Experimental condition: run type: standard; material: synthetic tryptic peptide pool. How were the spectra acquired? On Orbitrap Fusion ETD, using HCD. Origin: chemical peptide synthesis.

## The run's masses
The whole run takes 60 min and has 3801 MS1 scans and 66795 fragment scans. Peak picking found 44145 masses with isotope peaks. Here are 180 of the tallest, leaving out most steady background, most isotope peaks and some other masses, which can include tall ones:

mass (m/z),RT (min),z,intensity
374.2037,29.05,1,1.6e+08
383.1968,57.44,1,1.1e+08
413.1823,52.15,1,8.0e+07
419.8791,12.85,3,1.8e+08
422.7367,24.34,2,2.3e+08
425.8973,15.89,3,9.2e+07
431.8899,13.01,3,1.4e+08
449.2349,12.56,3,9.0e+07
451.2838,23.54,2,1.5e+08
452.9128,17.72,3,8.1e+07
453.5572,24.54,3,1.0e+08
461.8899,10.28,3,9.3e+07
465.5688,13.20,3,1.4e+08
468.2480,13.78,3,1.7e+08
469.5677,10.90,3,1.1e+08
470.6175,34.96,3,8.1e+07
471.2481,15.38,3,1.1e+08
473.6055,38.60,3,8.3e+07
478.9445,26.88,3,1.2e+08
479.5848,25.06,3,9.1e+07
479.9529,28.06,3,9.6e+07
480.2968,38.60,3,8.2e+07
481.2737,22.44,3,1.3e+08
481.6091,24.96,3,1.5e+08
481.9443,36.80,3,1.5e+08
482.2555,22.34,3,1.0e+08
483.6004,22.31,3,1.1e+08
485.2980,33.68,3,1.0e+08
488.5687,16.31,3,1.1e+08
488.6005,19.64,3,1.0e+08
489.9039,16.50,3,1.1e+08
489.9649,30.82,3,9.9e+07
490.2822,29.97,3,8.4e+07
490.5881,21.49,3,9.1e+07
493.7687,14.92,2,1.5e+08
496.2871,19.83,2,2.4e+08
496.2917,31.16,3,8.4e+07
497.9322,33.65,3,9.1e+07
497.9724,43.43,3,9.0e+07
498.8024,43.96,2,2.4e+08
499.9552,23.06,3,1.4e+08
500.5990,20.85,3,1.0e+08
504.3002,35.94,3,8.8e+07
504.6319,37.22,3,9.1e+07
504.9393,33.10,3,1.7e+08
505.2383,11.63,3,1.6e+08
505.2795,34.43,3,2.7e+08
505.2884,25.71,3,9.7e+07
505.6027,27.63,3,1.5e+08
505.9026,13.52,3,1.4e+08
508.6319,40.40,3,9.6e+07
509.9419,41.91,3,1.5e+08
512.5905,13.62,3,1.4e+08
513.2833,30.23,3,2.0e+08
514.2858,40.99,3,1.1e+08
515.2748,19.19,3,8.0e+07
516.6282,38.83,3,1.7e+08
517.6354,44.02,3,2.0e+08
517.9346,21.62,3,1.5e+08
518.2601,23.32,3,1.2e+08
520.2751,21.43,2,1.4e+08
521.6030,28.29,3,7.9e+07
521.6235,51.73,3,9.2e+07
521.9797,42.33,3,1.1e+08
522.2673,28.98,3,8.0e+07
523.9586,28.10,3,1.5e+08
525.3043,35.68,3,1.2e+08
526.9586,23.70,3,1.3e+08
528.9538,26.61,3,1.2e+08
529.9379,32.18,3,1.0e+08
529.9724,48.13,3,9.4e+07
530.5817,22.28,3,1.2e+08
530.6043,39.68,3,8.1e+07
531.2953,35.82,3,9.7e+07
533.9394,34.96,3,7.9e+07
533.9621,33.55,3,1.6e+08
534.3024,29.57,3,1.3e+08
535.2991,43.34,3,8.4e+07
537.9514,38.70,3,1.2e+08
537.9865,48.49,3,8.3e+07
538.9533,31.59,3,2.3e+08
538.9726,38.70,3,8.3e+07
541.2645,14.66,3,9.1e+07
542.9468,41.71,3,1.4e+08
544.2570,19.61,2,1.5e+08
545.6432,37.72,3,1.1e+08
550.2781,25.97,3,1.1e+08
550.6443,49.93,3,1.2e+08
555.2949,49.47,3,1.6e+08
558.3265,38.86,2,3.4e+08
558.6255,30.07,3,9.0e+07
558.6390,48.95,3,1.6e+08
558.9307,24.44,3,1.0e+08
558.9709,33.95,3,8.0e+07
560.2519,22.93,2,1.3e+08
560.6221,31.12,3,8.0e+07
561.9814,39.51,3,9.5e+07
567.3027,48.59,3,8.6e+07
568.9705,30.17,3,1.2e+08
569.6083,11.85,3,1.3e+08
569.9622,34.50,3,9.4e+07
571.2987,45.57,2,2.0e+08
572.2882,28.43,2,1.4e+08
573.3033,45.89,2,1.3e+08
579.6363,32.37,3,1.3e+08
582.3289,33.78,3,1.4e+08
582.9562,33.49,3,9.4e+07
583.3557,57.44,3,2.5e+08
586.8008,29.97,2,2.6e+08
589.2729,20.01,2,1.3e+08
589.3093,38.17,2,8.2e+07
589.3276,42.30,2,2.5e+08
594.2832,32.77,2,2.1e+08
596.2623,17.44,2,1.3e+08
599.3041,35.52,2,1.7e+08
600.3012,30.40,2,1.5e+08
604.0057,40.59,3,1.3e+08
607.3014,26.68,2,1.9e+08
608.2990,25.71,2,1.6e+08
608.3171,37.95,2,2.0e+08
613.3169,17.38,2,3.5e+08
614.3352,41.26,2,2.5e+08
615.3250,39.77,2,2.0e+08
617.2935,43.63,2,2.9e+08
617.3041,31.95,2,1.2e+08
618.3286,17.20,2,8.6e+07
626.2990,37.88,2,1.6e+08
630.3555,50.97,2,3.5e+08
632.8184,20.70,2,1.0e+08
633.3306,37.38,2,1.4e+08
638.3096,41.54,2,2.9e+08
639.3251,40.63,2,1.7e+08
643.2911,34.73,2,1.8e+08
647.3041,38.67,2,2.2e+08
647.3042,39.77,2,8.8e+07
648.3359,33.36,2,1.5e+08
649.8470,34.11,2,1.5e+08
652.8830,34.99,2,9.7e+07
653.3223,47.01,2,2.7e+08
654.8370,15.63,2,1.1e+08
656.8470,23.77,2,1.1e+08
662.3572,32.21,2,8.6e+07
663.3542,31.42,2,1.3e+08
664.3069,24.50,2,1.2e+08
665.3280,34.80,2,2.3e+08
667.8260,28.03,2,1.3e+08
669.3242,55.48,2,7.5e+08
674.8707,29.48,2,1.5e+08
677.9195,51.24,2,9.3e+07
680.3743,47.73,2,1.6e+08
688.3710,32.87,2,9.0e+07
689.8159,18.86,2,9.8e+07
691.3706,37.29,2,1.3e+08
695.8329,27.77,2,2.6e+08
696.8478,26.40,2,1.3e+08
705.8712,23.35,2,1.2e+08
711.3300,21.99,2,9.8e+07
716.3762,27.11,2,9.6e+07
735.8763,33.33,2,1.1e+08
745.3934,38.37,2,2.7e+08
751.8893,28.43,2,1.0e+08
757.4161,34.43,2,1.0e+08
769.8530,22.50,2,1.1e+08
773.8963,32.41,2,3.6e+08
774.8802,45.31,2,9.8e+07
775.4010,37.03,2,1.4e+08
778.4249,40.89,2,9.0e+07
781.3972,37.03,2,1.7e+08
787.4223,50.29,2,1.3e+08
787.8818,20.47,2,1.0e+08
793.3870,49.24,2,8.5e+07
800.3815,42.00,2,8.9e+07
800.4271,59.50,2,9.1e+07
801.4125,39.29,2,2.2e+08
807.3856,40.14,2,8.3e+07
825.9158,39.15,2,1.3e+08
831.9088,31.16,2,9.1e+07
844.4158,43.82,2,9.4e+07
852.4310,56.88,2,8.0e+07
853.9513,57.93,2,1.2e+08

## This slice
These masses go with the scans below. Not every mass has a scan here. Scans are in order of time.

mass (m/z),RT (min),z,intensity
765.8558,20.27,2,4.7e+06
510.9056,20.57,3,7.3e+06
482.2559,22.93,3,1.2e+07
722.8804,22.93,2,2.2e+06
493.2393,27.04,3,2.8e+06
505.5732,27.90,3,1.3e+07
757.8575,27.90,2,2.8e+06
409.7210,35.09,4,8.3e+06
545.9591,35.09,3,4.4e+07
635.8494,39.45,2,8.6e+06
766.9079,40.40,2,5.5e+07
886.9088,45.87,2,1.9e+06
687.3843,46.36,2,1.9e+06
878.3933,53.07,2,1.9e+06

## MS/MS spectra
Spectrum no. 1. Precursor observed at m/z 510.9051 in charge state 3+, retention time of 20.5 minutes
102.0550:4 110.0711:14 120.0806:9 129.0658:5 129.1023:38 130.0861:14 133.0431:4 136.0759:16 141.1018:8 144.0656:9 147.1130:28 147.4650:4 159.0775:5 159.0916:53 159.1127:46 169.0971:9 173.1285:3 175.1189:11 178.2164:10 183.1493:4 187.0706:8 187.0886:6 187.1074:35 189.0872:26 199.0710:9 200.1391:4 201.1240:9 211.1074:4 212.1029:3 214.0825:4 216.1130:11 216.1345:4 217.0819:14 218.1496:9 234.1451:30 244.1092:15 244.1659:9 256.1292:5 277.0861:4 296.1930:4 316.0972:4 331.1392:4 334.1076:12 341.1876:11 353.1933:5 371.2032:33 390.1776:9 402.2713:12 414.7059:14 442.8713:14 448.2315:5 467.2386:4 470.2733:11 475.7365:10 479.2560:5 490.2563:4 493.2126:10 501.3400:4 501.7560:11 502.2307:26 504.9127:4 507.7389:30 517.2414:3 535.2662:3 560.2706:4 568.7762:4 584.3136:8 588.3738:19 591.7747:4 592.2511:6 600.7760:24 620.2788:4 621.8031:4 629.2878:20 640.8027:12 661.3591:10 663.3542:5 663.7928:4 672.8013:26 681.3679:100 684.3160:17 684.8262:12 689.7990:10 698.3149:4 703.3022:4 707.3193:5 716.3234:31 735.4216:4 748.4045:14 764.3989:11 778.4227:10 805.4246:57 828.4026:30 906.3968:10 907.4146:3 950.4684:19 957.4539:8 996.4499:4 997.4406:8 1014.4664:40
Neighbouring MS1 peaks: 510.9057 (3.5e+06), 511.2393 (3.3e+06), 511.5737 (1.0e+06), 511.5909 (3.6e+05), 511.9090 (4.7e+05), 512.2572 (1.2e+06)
Candidate sequences:
1. VSSGWGEM[+15.9949]PNVHSK (high, 99%)
Peak labels: {"102.0550": "imm. E", "110.0711": "imm. H", "129.1023": "y1-H2O", "130.0861": "y1-NH3", "147.1130": "y1", "159.0775": "internal GE-CO", "159.0916": "imm. W", "159.1127": "a2", "169.0971": "b2-H2O", "187.0706": "internal GE", "187.1074": "b2", "212.1029": "internal PN", "216.1130": "internal GW-CO", "216.1345": "y2-H2O", "234.1451": "y2", "244.1092": "internal GW", "256.1292": "b3-H2O", "277.0861": "internal EM[+15.9949]", "316.0972": "internal GEM[+15.9949]-H2O", "331.1392": "internal SGW", "334.1076": "internal GEM[+15.9949]", "341.1876": "y6++", "353.1933": "y3-H2O", "371.2032": "y3", "414.7059": "y7++", "448.2315": "internal PNVH", "470.2733": "y4", "475.7365": "y9-CH4SO++", "507.7389": "y9++", "517.2414": "b5", "535.2662": "internal PNVHS", "568.7762": "y10-CH4SO++", "584.3136": "y5", "591.7747": "y10-H2O++", "600.7760": "y10++", "620.2788": "y11-H2O++", "629.2878": "y11++", "640.8027": "y12-CH4SO++", "663.3542": "y6-H2O", "663.7928": "y12-H2O++", "672.8013": "y12++", "681.3679": "y6", "684.3160": "y13-CH4SO++", "684.8262": "y13-CH4SO++ 13C", "703.3022": "b7", "707.3193": "y13-H2O++", "716.3234": "y13++", "764.3989": "y7-CH4SO", "828.4026": "y7", "950.4684": "y9-CH4SO", "957.4539": "y8", "996.4499": "y9-H2O", "997.4406": "y9-NH3", "1014.4664": "y9"}

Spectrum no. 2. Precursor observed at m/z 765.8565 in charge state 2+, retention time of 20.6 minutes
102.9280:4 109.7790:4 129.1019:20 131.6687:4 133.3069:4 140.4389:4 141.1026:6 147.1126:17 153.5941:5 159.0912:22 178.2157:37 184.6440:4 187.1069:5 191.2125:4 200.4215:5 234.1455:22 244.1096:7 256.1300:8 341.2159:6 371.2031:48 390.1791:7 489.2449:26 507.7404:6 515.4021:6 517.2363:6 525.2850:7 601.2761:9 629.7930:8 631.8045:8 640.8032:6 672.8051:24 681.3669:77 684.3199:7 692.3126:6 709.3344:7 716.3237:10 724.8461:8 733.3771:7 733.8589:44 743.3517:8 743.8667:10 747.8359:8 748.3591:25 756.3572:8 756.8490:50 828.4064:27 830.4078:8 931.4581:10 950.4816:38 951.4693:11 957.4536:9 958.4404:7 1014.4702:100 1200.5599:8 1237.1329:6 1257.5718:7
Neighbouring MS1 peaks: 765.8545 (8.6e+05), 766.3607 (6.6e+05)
Same neutral mass as scan 1, in a different charge state and at about the same time. Recurring here: scan 1's y3, y6, y7, y8, y9, y9++, y12++ and y13++.
Candidate sequences:
1. VSSGWGEM[+15.9949]PNVHSK (high, 99%)
Peak labels: {"129.1019": "y1-H2O", "147.1126": "y1", "159.0912": "imm. W", "187.1069": "b2", "234.1455": "y2", "244.1096": "internal GW", "256.1300": "b3-H2O", "371.2031": "y3", "489.2449": "a5", "507.7404": "y9++", "517.2363": "b5", "640.8032": "y12-CH4SO++", "672.8051": "y12++", "681.3669": "y6", "684.3199": "y13-CH4SO++", "716.3237": "y13++", "733.8589": "parent-CH4SO++", "756.8490": "parent-H2O++", "828.4064": "y7", "950.4816": "y9-CH4SO", "951.4693": "y9-CH4SO 13C", "957.4536": "y8", "1014.4702": "y9", "1200.5599": "y10", "1257.5718": "y11"}

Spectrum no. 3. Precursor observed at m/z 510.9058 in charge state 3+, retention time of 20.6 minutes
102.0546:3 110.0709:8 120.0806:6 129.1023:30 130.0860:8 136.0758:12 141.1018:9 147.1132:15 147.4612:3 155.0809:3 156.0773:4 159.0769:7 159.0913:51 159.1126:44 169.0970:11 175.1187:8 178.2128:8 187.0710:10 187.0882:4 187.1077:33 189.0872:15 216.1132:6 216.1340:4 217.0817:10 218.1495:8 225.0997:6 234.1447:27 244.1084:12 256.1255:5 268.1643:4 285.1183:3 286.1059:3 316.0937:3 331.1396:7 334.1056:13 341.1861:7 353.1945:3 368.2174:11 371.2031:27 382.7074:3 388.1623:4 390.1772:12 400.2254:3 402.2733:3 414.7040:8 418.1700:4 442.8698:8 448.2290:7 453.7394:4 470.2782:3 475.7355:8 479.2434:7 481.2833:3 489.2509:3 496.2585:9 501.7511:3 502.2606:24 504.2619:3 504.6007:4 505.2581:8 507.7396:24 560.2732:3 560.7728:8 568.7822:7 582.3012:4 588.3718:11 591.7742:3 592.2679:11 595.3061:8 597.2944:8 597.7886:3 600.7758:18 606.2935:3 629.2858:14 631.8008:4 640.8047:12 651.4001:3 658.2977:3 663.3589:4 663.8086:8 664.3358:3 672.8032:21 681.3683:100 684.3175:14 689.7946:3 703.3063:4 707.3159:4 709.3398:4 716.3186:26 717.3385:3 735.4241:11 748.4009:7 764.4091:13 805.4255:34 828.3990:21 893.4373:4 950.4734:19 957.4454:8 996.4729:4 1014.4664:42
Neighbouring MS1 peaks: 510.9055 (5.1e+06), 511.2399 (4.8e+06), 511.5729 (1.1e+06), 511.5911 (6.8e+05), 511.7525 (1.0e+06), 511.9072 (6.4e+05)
The same precursor as scan 1 and at about the same time. Recurring here: scan 1's y7++, y8, y9, y9++, y10++, y11++, y12++ and y13++.
Candidate sequences:
1. VSSGWGEM[+15.9949]PNVHSK (high, 99%)
Peak labels: {"102.0546": "imm. E", "110.0709": "imm. H", "129.1023": "y1-H2O", "130.0860": "y1-NH3", "147.1132": "y1", "159.0769": "internal GE-CO", "159.0913": "imm. W", "159.1126": "a2", "169.0970": "b2-H2O", "187.0710": "internal GE", "187.1077": "b2", "216.1132": "internal GW-CO", "216.1340": "y2-H2O", "225.0997": "internal HS", "234.1447": "y2", "244.1084": "internal GW", "256.1255": "b3-H2O", "316.0937": "internal GEM[+15.9949]-H2O", "331.1396": "internal SGW", "334.1056": "internal GEM[+15.9949]", "341.1861": "y6++", "353.1945": "y3-H2O", "371.2031": "y3", "382.7074": "y7-CH4SO++", "388.1623": "internal SGWG", "414.7040": "y7++", "418.1700": "internal SSGW", "448.2290": "internal PNVH", "470.2782": "y4", "475.7355": "y9-CH4SO++", "507.7396": "y9++", "568.7822": "y10-CH4SO++", "591.7742": "y10-H2O++", "592.2679": "y10-NH3++", "597.2944": "y11-CH4SO++", "597.7886": "y11-CH4SO++ 13C", "600.7758": "y10++", "629.2858": "y11++", "640.8047": "y12-CH4SO++", "663.3589": "y6-H2O", "664.3358": "y6-NH3", "672.8032": "y12++", "681.3683": "y6", "684.3175": "y13-CH4SO++", "703.3063": "b7", "707.3159": "y13-H2O++", "716.3186": "y13++", "764.4091": "y7-CH4SO", "828.3990": "y7", "893.4373": "y8-CH4SO", "950.4734": "y9-CH4SO", "957.4454": "y8", "1014.4664": "y9"}

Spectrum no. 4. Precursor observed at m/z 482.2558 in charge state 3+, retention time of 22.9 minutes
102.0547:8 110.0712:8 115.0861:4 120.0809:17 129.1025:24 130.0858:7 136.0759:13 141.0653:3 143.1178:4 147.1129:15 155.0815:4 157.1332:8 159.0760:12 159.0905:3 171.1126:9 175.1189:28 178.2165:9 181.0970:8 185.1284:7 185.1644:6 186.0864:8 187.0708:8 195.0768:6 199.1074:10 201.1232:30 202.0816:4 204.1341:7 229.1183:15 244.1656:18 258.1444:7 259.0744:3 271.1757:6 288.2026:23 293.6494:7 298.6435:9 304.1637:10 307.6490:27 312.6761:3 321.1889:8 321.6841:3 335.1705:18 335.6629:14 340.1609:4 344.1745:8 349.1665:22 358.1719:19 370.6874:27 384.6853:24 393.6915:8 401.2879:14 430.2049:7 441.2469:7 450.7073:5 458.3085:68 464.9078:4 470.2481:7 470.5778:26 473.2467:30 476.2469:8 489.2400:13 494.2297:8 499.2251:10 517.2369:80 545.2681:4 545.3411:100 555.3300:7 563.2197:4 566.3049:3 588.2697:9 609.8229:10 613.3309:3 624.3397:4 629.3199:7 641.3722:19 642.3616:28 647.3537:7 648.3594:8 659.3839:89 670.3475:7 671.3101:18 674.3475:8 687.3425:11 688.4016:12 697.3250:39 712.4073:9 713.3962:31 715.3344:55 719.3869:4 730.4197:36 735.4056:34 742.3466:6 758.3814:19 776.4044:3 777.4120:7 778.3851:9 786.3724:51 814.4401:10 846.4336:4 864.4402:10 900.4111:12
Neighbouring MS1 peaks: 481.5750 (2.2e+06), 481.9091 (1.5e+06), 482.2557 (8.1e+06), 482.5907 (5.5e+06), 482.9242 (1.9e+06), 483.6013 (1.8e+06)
Candidate sequences:
1. SDRASPTANSGLLR (high, 99%)
Peak labels: {"141.0653": "internal AS-H2O", "143.1178": "internal GL-CO", "159.0760": "internal AS", "171.1126": "internal GL", "175.1189": "y1", "181.0970": "internal PT-H2O", "186.0864": "internal AN", "199.1074": "internal PT", "202.0816": "internal NS", "258.1444": "internal SGL", "271.1757": "y2-NH3", "288.2026": "y2", "298.6435": "b6-H2O++", "307.6490": "b6++", "321.1889": "y6-H2O++", "321.6841": "y6-NH3++", "349.1665": "b7-H2O++", "358.1719": "b7++", "384.6853": "b8-H2O++", "393.6915": "b8++", "401.2879": "y3", "430.2049": "b4", "450.7073": "b9++", "458.3085": "y4", "476.2469": "parent-H2O+++", "489.2400": "a5", "494.2297": "b10++", "499.2251": "b5-H2O", "517.2369": "b5", "545.3411": "y5", "613.3309": "y12-NH3++", "641.3722": "y6-H2O", "642.3616": "y6-NH3", "659.3839": "y6", "687.3425": "a7", "697.3250": "b7-H2O", "712.4073": "y7-H2O", "713.3962": "y7-NH3", "715.3344": "b7", "730.4197": "y7", "758.3814": "a8", "786.3724": "b8", "814.4401": "y8-NH3", "900.4111": "b9"}

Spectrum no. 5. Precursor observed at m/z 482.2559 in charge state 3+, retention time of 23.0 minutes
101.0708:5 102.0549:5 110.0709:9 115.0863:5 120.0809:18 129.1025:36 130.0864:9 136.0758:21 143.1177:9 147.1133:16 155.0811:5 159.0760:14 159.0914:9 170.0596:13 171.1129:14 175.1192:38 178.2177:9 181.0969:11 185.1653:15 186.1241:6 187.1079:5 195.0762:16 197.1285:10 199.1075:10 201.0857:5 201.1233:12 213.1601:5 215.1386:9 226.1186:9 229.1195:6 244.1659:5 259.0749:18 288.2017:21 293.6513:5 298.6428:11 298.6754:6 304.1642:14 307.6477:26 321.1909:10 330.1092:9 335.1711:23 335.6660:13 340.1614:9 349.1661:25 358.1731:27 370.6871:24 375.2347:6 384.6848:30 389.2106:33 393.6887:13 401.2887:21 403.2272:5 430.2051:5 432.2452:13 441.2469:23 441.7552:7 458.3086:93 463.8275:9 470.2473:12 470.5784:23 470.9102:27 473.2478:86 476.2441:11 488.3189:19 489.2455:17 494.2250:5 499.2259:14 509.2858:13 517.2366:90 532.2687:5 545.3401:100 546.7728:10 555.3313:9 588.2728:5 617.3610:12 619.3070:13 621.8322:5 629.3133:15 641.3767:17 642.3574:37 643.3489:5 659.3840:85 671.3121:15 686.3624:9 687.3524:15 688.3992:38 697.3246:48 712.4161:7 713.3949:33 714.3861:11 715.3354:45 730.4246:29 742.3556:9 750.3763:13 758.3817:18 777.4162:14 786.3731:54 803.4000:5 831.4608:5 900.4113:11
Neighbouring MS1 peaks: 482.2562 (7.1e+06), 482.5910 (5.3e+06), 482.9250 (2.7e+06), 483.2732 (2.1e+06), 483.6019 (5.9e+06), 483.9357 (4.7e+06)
The same precursor as scan 4 and at about the same time. Recurring here: that scan's b10++, y1, y2, y3, y4, y5, y6 and y7.
Candidate sequences:
1. SDRASPTANSGLLR (high, 99%)
Peak labels: {"143.1177": "internal GL-CO", "159.0760": "internal AS", "171.1129": "internal GL", "175.1192": "y1", "181.0969": "internal PT-H2O", "199.1075": "internal PT", "288.2017": "y2", "298.6428": "b6-H2O++", "307.6477": "b6++", "321.1909": "y6-H2O++", "349.1661": "b7-H2O++", "358.1731": "b7++", "384.6848": "b8-H2O++", "393.6887": "b8++", "401.2887": "y3", "430.2051": "b4", "458.3086": "y4", "476.2441": "parent-H2O+++", "489.2455": "a5", "494.2250": "b10++", "499.2259": "b5-H2O", "517.2366": "b5", "545.3401": "y5", "641.3767": "y6-H2O", "642.3574": "y6-NH3", "659.3840": "y6", "697.3246": "b7-H2O", "712.4161": "y7-H2O", "713.3949": "y7-NH3", "714.3861": "y7-NH3 13C", "715.3354": "b7", "730.4246": "y7", "758.3817": "a8", "786.3731": "b8", "831.4608": "y8", "900.4113": "b9"}

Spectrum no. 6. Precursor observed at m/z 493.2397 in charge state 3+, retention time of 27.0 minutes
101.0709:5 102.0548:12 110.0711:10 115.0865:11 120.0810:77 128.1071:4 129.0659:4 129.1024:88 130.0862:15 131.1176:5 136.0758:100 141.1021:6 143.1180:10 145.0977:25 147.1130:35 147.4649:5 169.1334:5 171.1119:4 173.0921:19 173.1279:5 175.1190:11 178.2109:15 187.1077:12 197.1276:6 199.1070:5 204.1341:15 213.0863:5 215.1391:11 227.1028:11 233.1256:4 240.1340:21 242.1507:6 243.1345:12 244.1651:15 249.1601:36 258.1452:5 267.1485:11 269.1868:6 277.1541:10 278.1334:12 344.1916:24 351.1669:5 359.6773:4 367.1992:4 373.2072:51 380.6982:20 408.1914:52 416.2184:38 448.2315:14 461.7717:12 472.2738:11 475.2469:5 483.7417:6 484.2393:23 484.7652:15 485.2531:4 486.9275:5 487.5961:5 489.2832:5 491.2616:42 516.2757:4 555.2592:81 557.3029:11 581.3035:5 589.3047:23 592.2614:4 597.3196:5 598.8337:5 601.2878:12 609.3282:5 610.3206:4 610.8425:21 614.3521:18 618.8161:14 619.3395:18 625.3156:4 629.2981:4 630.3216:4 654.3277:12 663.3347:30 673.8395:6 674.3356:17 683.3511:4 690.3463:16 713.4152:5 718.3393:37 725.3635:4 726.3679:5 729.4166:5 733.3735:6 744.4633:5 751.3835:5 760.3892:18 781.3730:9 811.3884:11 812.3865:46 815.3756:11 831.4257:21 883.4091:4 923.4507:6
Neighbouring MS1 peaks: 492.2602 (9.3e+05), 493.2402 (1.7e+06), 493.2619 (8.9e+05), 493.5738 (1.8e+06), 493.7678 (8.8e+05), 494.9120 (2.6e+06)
Candidate sequences:
1. YLKEEPYFGM[+15.9949]GK (high, 99%)
Peak labels: {"102.0548": "imm. E", "120.0810": "imm. F", "129.1024": "y1-H2O", "130.0862": "y1-NH3", "136.0758": "imm. Y", "147.1130": "y1", "187.1077": "y2-NH3", "204.1341": "y2", "249.1601": "a2", "277.1541": "b2", "278.1334": "y5++", "344.1916": "y4-CH4SO", "351.1669": "y3", "380.6982": "b6++", "408.1914": "y4", "484.2393": "internal KEEP", "491.2616": "y5-CH4SO", "555.2592": "y5", "601.2878": "y10++", "654.3277": "y6-CH4SO", "663.3347": "b5", "751.3835": "y7-CH4SO", "760.3892": "b6", "815.3756": "y7", "923.4507": "b7"}

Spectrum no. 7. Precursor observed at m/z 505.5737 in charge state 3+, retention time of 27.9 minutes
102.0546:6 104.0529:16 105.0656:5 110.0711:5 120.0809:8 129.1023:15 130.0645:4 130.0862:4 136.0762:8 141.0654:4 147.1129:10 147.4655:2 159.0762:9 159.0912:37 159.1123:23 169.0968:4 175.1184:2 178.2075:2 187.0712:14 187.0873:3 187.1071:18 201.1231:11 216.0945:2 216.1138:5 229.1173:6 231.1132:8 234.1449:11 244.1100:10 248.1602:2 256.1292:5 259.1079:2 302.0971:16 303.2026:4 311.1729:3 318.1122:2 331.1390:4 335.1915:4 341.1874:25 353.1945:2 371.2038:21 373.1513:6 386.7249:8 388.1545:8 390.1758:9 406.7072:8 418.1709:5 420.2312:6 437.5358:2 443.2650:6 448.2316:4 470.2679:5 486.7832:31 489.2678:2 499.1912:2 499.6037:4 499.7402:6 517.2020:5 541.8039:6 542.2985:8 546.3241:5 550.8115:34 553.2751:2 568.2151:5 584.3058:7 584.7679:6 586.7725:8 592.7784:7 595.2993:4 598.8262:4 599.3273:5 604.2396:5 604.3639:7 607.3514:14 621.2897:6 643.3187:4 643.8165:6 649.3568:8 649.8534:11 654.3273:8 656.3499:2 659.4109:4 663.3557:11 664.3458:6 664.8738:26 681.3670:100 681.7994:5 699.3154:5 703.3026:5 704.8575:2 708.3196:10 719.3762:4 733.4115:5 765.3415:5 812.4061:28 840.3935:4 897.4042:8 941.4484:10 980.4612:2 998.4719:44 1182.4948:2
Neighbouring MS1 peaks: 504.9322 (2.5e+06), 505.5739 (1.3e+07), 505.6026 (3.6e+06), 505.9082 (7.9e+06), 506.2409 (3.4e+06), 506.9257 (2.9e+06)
Relative to scan 1, this peptide measures about 15.99 Da lighter. Recurring here: that scan's b2, b7, y1, y2, y3, y4, y6 and y6++. Moved by the same mass, divided by the ion's charge: that scan's y7 to 812.4061, y7++ to 406.7072, y8 to 941.4484, y9 to 998.4719, y9++ to 499.7402.
Candidate sequences:
1. VSSGWGEMPNVHSK (high, 99%)
Peak labels: {"102.0546": "imm. E", "104.0529": "imm. M", "110.0711": "imm. H", "129.1023": "y1-H2O", "130.0862": "y1-NH3", "147.1129": "y1", "159.0762": "internal GE-CO", "159.0912": "imm. W", "159.1123": "a2", "169.0968": "b2-H2O", "187.0712": "internal GE", "187.1071": "b2", "216.1138": "internal GW-CO", "234.1449": "y2", "244.1100": "internal GW", "256.1292": "b3-H2O", "311.1729": "internal PNV", "318.1122": "internal GEM", "331.1390": "internal SGW", "341.1874": "y6++", "353.1945": "y3-H2O", "371.2038": "y3", "373.1513": "internal WGE", "388.1545": "internal SGWG", "406.7072": "y7++", "418.1709": "internal SSGW", "448.2316": "internal PNVH", "470.2679": "y4", "499.7402": "y9++", "592.7784": "y10++", "621.2897": "y11++", "663.3557": "y6-H2O", "664.3458": "y6-NH3", "681.3670": "y6", "699.3154": "y13-H2O++", "703.3026": "b7", "708.3196": "y13++", "812.4061": "y7", "941.4484": "y8", "980.4612": "y9-H2O", "998.4719": "y9"}

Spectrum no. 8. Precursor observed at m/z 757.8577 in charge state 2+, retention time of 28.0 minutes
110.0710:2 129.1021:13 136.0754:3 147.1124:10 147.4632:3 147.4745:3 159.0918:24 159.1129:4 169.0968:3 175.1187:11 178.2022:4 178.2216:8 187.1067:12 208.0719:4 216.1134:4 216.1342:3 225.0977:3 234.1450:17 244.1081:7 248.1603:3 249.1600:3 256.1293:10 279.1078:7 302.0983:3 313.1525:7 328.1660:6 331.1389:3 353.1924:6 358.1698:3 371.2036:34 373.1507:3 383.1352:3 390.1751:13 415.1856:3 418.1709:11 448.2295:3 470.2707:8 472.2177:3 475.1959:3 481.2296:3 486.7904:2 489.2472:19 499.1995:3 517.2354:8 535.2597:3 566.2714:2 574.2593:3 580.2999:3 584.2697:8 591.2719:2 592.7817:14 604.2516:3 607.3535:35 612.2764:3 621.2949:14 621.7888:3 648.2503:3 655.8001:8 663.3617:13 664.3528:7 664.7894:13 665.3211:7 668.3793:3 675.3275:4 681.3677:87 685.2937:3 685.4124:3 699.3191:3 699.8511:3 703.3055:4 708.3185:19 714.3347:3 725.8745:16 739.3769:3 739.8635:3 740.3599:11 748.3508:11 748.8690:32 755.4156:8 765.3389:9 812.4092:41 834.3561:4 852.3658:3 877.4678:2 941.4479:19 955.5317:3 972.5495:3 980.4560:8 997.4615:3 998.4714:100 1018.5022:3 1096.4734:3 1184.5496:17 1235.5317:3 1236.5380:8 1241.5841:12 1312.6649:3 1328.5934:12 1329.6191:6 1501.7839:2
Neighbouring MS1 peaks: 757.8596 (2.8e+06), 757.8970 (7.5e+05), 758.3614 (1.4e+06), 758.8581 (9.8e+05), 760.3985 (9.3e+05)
Same neutral mass as scan 7, in a different charge state and at about the same time. Recurring here: that scan's y4, y6, y7, y8, y9, y10++, y11++ and y13++.
Candidate sequences:
1. VSSGWGEMPNVHSK (high, 99%)
Peak labels: {"110.0710": "imm. H", "129.1021": "y1-H2O", "147.1124": "y1", "159.0918": "imm. W", "159.1129": "a2", "169.0968": "b2-H2O", "187.1067": "b2", "216.1134": "internal GW-CO", "216.1342": "y2-H2O", "225.0977": "internal HS", "234.1450": "y2", "244.1081": "internal GW", "256.1293": "b3-H2O", "313.1525": "b4-H2O", "331.1389": "internal SGW", "353.1924": "y3-H2O", "371.2036": "y3", "373.1507": "internal WGE", "418.1709": "internal SSGW", "448.2295": "internal PNVH", "470.2707": "y4", "489.2472": "a5", "517.2354": "b5", "535.2597": "internal PNVHS", "574.2593": "b6", "584.2697": "y10-NH3++", "592.7817": "y10++", "612.2764": "y11-H2O++", "621.2949": "y11++", "621.7888": "y11++ 13C", "655.8001": "y12-H2O++", "663.3617": "y6-H2O", "664.3528": "y6-NH3", "681.3677": "y6", "685.2937": "b7-H2O", "699.3191": "y13-H2O++", "703.3055": "b7", "708.3185": "y13++", "812.4092": "y7", "834.3561": "b8", "941.4479": "y8", "980.4560": "y9-H2O", "998.4714": "y9", "1184.5496": "y10", "1241.5841": "y11", "1328.5934": "y12"}
Probably co-isolated: GEDLQSISPGSRLR, charge 2, m/z 757.90; its peaks: y1 175.1187, b3 302.0983, b4 415.1856, y6 685.4124, y9 972.5495

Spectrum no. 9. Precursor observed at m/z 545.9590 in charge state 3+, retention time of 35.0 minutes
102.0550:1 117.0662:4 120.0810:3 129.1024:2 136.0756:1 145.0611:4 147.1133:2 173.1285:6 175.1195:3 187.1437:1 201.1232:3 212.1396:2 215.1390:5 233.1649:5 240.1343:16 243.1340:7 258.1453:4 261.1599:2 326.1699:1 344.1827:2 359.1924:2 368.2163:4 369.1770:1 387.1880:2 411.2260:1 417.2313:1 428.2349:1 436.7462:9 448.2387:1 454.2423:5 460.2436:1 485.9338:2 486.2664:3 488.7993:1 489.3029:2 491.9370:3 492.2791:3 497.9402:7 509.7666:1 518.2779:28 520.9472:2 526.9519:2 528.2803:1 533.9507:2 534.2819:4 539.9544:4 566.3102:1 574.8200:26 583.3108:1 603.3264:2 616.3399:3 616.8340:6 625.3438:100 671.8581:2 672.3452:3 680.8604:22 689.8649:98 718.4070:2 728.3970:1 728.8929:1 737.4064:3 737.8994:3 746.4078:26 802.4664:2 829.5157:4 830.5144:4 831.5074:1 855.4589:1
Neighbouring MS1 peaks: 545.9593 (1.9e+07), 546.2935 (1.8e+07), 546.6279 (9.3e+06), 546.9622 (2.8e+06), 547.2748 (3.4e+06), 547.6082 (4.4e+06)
Candidate sequences:
1. GSLETLYHSRFLGR (high, 99%)
Peak labels: {"102.0550": "imm. E", "117.0662": "a2", "120.0810": "imm. F", "136.0756": "imm. Y", "145.0611": "b2", "173.1285": "internal SL-CO", "175.1195": "y1", "187.1437": "internal TL-CO", "201.1232": "internal SL", "215.1390": "internal TL", "233.1649": "internal FL-CO", "240.1343": "b3-H2O", "243.1340": "internal LE", "258.1453": "b3", "261.1599": "internal FL", "326.1699": "internal LET-H2O", "344.1827": "internal LET", "359.1924": "a4", "368.2163": "y6++", "369.1770": "b4-H2O", "387.1880": "b4", "428.2349": "y7-NH3++", "436.7462": "y7++", "460.2436": "y11+++", "497.9402": "y12+++", "509.7666": "y8-NH3++", "518.2779": "y8++", "526.9519": "y13+++", "539.9544": "parent-H2O+++", "566.3102": "y9-NH3++", "574.8200": "y9++", "583.3108": "b6-H2O", "616.3399": "y10-H2O++", "616.8340": "y10-NH3++", "625.3438": "y10++", "680.8604": "y11-H2O++", "689.8649": "y11++", "737.4064": "y12-H2O++", "737.8994": "y12-NH3++", "746.4078": "y12++", "855.4589": "y7-NH3"}

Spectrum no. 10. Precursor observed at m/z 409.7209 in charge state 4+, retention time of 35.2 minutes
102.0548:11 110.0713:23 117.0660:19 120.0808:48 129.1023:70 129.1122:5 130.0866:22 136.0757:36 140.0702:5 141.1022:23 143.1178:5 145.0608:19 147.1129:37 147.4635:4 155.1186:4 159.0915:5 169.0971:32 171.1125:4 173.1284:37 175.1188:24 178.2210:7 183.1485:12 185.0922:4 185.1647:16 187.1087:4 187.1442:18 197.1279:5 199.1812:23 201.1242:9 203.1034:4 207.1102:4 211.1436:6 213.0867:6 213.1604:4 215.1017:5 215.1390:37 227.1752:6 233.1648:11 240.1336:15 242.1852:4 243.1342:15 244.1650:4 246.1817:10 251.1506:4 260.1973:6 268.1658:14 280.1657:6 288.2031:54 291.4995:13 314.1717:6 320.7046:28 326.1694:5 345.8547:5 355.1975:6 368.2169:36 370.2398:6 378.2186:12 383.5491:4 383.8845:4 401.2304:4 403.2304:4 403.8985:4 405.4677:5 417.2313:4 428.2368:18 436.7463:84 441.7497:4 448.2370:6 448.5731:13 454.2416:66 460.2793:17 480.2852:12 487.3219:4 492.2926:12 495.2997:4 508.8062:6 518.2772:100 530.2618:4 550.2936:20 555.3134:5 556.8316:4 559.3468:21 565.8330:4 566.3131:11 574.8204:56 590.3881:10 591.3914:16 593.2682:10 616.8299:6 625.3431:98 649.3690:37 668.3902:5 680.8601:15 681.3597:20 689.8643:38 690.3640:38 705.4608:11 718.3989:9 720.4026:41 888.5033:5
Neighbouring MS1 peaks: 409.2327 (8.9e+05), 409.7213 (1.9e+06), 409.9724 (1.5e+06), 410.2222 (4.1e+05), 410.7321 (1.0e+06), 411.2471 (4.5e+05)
The same neutral mass as scan 9, at another charge and at about the same time. Shared peaks include that scan's b2, y1, y6++, y7++, y8++, y9++, y10++ and y11++.
Candidate sequences:
1. GSLETLYHSRFLGR (high, 99%)
Peak labels: {"102.0548": "imm. E", "110.0713": "imm. H", "117.0660": "a2", "120.0808": "imm. F", "129.1122": "imm. R", "136.0757": "imm. Y", "143.1178": "internal LG-CO", "145.0608": "b2", "171.1125": "internal LG", "173.1284": "internal SL-CO", "175.1188": "y1", "187.1442": "internal TL-CO", "197.1279": "internal TL-H2O", "201.1242": "internal SL", "215.1390": "internal TL", "240.1336": "b3-H2O", "243.1342": "internal LE", "291.4995": "y7+++", "345.8547": "y8+++", "368.2169": "y6++", "383.5491": "y9+++", "383.8845": "y9+++ 13C", "405.4677": "parent-NH3++++", "417.2313": "y10+++", "428.2368": "y7-NH3++", "436.7463": "y7++", "492.2926": "y4", "518.2772": "y8++", "574.8204": "y9++", "616.8299": "y10-NH3++", "625.3431": "y10++", "680.8601": "y11-H2O++", "681.3597": "y11-H2O++ 13C", "689.8643": "y11++", "690.3640": "y11++ 13C", "718.3989": "y6-NH3"}

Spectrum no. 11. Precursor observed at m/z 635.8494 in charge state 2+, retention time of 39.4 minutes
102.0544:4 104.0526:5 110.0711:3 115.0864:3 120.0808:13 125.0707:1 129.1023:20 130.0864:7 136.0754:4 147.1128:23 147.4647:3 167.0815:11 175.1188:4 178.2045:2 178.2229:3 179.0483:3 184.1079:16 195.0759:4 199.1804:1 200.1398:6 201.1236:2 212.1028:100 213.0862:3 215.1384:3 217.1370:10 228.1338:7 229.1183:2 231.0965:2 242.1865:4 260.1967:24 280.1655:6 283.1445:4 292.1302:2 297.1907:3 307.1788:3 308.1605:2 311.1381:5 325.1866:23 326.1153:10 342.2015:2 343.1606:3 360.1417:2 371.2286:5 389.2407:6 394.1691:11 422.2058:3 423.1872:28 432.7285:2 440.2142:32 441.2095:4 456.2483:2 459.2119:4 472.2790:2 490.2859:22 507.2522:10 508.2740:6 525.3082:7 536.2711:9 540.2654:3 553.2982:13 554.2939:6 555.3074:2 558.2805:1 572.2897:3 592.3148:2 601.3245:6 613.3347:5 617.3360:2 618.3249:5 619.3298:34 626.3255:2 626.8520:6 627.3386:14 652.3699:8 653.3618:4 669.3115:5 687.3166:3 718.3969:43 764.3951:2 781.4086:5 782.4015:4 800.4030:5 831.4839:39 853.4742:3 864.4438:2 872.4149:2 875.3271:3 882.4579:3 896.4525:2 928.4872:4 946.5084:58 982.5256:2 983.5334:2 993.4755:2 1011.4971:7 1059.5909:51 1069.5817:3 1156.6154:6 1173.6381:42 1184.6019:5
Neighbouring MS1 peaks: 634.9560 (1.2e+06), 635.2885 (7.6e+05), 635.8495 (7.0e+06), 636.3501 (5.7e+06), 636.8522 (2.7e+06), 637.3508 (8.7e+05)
Candidate sequences:
1. PNLDLVETEIK (high, 99%)
Peak labels: {"102.0544": "imm. E", "129.1023": "y1-H2O", "130.0864": "y1-NH3", "147.1128": "y1", "184.1079": "a2", "195.0759": "b2-NH3", "200.1398": "internal NL-CO", "201.1236": "internal LD-CO", "212.1028": "b2", "213.0862": "internal ET-H2O", "228.1338": "internal NL", "229.1183": "internal LD", "231.0965": "internal ET", "242.1865": "y2-H2O", "260.1967": "y2", "297.1907": "a3", "307.1788": "b3-H2O", "308.1605": "b3-NH3", "325.1866": "b3", "342.2015": "internal LDL", "343.1606": "internal NLD", "360.1417": "internal ETE", "371.2286": "y3-H2O", "389.2407": "y3", "422.2058": "b4-H2O", "423.1872": "b4-NH3", "440.2142": "b4", "456.2483": "internal NLDL", "459.2119": "internal VETE", "472.2790": "y4-H2O", "490.2859": "y4", "525.3082": "a5", "536.2711": "b5-NH3", "553.2982": "b5", "554.2939": "b5 13C", "601.3245": "y5-H2O", "619.3298": "y5", "627.3386": "parent-NH3++", "652.3699": "b6", "718.3969": "y6", "781.4086": "b7", "782.4015": "b7 13C", "831.4839": "y7", "864.4438": "b8-H2O", "882.4579": "b8", "946.5084": "y8", "1011.4971": "b9", "1059.5909": "y9", "1156.6154": "y10-NH3", "1173.6381": "y10"}

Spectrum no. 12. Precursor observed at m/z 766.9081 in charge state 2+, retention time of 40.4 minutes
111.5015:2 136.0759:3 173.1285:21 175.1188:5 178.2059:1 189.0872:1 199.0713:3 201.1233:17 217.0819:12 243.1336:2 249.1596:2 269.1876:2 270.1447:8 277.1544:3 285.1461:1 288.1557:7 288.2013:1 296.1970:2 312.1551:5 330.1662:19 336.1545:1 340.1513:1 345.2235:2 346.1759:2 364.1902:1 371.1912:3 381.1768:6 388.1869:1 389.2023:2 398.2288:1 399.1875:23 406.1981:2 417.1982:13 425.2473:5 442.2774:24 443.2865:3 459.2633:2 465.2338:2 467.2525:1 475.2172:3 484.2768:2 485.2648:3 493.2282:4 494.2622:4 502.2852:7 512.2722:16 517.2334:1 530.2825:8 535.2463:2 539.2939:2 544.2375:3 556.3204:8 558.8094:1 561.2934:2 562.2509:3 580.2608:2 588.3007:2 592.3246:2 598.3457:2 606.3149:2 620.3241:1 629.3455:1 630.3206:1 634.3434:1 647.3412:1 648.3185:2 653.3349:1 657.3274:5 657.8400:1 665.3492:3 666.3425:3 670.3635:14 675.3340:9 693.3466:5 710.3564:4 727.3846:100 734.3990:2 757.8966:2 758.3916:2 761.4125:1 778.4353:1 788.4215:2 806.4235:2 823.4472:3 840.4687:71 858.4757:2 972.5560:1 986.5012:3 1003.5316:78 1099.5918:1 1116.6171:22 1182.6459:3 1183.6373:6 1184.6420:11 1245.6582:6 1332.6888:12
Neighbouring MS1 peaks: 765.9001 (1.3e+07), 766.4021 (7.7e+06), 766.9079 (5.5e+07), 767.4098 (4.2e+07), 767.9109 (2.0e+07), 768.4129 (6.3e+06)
Candidate sequences:
1. SLSELYLGNNPGLR (high, 99%)
Peak labels: {"136.0759": "imm. Y", "173.1285": "a2", "175.1188": "y1", "189.0872": "internal SE-CO", "199.0713": "internal SE-H2O", "201.1233": "b2", "217.0819": "internal SE", "243.1336": "internal EL", "249.1596": "internal LY-CO", "270.1447": "b3-H2O", "277.1544": "internal LY", "288.1557": "b3", "288.2013": "y2", "312.1551": "internal LSE-H2O", "330.1662": "internal LSE", "345.2235": "y3", "388.1869": "internal ELY-H2O", "389.2023": "a4", "399.1875": "b4-H2O", "406.1981": "internal ELY", "417.1982": "b4", "425.2473": "y4-NH3", "442.2774": "y4", "443.2865": "y4 13C", "493.2282": "internal SELY", "502.2852": "a5", "512.2722": "b5-H2O", "530.2825": "b5", "539.2939": "y5-NH3", "556.3204": "y5", "558.8094": "y10++", "653.3349": "y6-NH3", "657.8400": "y12-H2O++", "665.3492": "a6", "670.3635": "y6", "675.3340": "b6-H2O", "693.3466": "b6", "710.3564": "y7-NH3", "727.3846": "y7", "757.8966": "parent-H2O++", "758.3916": "parent-NH3++", "778.4353": "a7", "788.4215": "b7-H2O", "806.4235": "b7", "823.4472": "y8-NH3", "840.4687": "y8", "986.5012": "y9-NH3", "1003.5316": "y9", "1099.5918": "y10-NH3", "1116.6171": "y10", "1332.6888": "y12"}

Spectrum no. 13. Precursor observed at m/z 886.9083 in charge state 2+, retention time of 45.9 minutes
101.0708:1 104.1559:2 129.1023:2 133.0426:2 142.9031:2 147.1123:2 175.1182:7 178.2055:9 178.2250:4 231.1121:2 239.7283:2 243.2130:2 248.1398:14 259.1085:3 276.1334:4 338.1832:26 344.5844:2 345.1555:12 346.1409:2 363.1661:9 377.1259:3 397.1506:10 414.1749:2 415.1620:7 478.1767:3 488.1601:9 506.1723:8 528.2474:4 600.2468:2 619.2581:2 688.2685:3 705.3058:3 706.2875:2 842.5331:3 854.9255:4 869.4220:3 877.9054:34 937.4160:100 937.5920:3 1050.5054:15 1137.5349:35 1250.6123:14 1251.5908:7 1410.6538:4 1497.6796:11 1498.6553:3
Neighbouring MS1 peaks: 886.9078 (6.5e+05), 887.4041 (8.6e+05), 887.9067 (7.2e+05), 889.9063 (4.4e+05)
Candidate sequences:
1. QFSC[+57.0215]LSLPSNWDYR (high, 99%)
Peak labels: {"101.0708": "a1", "133.0426": "imm. C(cam)", "175.1182": "y1", "248.1398": "a2", "259.1085": "b2-NH3", "276.1334": "b2", "338.1832": "y2", "345.1555": "b3-H2O", "346.1409": "b3-NH3", "363.1661": "b3", "506.1723": "b4-NH3", "600.2468": "internal PSNWD", "619.2581": "b5-NH3", "705.3058": "b6-H2O", "706.2875": "b6-NH3", "877.9054": "parent-H2O++", "937.4160": "y7", "1050.5054": "y8", "1137.5349": "y9", "1250.6123": "y10", "1410.6538": "y11", "1497.6796": "y12"}

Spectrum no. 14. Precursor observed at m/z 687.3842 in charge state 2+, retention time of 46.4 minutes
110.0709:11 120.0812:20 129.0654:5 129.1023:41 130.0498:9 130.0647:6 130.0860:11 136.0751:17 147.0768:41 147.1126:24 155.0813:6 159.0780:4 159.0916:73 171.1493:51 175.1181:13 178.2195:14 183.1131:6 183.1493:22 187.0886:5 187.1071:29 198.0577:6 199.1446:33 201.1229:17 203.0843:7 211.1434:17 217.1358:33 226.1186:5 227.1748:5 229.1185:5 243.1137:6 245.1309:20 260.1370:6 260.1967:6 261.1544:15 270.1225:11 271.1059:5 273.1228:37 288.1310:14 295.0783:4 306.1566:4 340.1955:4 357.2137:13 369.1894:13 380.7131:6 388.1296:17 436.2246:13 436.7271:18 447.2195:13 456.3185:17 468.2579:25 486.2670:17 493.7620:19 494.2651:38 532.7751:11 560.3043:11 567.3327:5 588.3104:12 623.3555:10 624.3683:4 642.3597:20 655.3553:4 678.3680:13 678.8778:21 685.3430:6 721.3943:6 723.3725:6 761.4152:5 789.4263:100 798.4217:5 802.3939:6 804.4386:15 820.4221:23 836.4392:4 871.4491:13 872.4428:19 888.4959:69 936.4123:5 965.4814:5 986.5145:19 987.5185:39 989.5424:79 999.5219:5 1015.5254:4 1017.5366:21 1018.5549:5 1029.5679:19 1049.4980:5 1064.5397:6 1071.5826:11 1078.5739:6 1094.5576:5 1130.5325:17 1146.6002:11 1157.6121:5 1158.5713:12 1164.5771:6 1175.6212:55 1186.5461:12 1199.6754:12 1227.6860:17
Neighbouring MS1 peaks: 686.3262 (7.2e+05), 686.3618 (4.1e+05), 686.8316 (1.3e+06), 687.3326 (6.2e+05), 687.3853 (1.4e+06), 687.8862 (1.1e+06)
Candidate sequences:
1. VVWTVFREPIQ (high, 99%)
Peak labels: {"120.0812": "imm. F", "129.0654": "y1-H2O", "130.0498": "y1-NH3", "147.0768": "y1", "159.0916": "imm. W", "171.1493": "a2", "183.1131": "internal TV-H2O", "183.1493": "internal PI-CO", "199.1446": "b2", "201.1229": "internal TV", "211.1434": "internal PI", "260.1370": "internal WT-CO", "270.1225": "internal WT-H2O", "288.1310": "internal WT", "357.2137": "y3", "468.2579": "b4-H2O", "486.2670": "b4", "567.3327": "b5-H2O", "588.3104": "y9++", "642.3597": "y5", "678.3680": "parent-H2O++", "678.8778": "parent-NH3++", "789.4263": "y6", "888.4959": "b7", "989.5424": "y8", "1017.5366": "b8", "1018.5549": "b8 13C", "1157.6121": "y9-H2O", "1175.6212": "y9", "1227.6860": "b10"}

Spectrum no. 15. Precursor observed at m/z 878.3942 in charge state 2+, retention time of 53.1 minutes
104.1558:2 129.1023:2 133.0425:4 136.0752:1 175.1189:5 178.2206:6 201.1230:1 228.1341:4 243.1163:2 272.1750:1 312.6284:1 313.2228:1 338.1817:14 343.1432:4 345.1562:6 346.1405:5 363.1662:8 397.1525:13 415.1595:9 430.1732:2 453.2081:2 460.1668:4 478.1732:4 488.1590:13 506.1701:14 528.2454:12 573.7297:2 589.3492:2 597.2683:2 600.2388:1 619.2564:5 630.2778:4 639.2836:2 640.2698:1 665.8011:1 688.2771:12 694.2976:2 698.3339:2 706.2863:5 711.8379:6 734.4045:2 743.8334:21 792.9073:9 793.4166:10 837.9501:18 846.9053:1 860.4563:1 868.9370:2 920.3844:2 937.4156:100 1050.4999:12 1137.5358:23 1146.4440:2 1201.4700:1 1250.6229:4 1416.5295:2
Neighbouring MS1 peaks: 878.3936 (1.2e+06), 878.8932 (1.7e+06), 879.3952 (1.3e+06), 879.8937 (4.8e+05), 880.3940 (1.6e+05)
Relative to scan 13, the neutral mass is about 17.03 Da lighter. Recurring here: that scan's y1, y2, y7, y8, y9 and y10. Moved by the same mass: that scan's b3 to 346.1405.
Candidate sequences:
1. [-17.0265]-QFSC[+57.0215]LSLPSNWDYR (high, 99%)
Peak labels: {"133.0425": "imm. C(cam)", "136.0752": "imm. Y", "175.1189": "y1", "201.1230": "internal LS", "338.1817": "y2", "346.1405": "b3", "453.2081": "y3", "478.1732": "a4", "488.1590": "b4-H2O", "506.1701": "b4", "600.2388": "internal PSNWD", "619.2564": "b5", "639.2836": "y4", "688.2771": "b6-H2O", "706.2863": "b6", "920.3844": "y7-NH3", "937.4156": "y7", "1050.4999": "y8", "1137.5358": "y9", "1250.6229": "y10"}

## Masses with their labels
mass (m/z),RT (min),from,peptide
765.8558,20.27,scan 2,VSSGWGEM[+15.9949]PNVHSK
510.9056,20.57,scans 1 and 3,VSSGWGEM[+15.9949]PNVHSK
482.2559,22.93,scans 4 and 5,SDRASPTANSGLLR
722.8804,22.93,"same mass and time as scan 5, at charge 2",SDRASPTANSGLLR
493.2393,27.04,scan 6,YLKEEPYFGM[+15.9949]GK
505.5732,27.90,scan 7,VSSGWGEMPNVHSK
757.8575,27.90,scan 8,VSSGWGEMPNVHSK
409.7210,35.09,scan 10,GSLETLYHSRFLGR
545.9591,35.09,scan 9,GSLETLYHSRFLGR
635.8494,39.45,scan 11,PNLDLVETEIK
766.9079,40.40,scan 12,SLSELYLGNNPGLR
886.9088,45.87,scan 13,QFSC[+57.0215]LSLPSNWDYR
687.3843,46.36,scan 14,VVWTVFREPIQ
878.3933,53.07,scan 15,[-17.0265]-QFSC[+57.0215]LSLPSNWDYR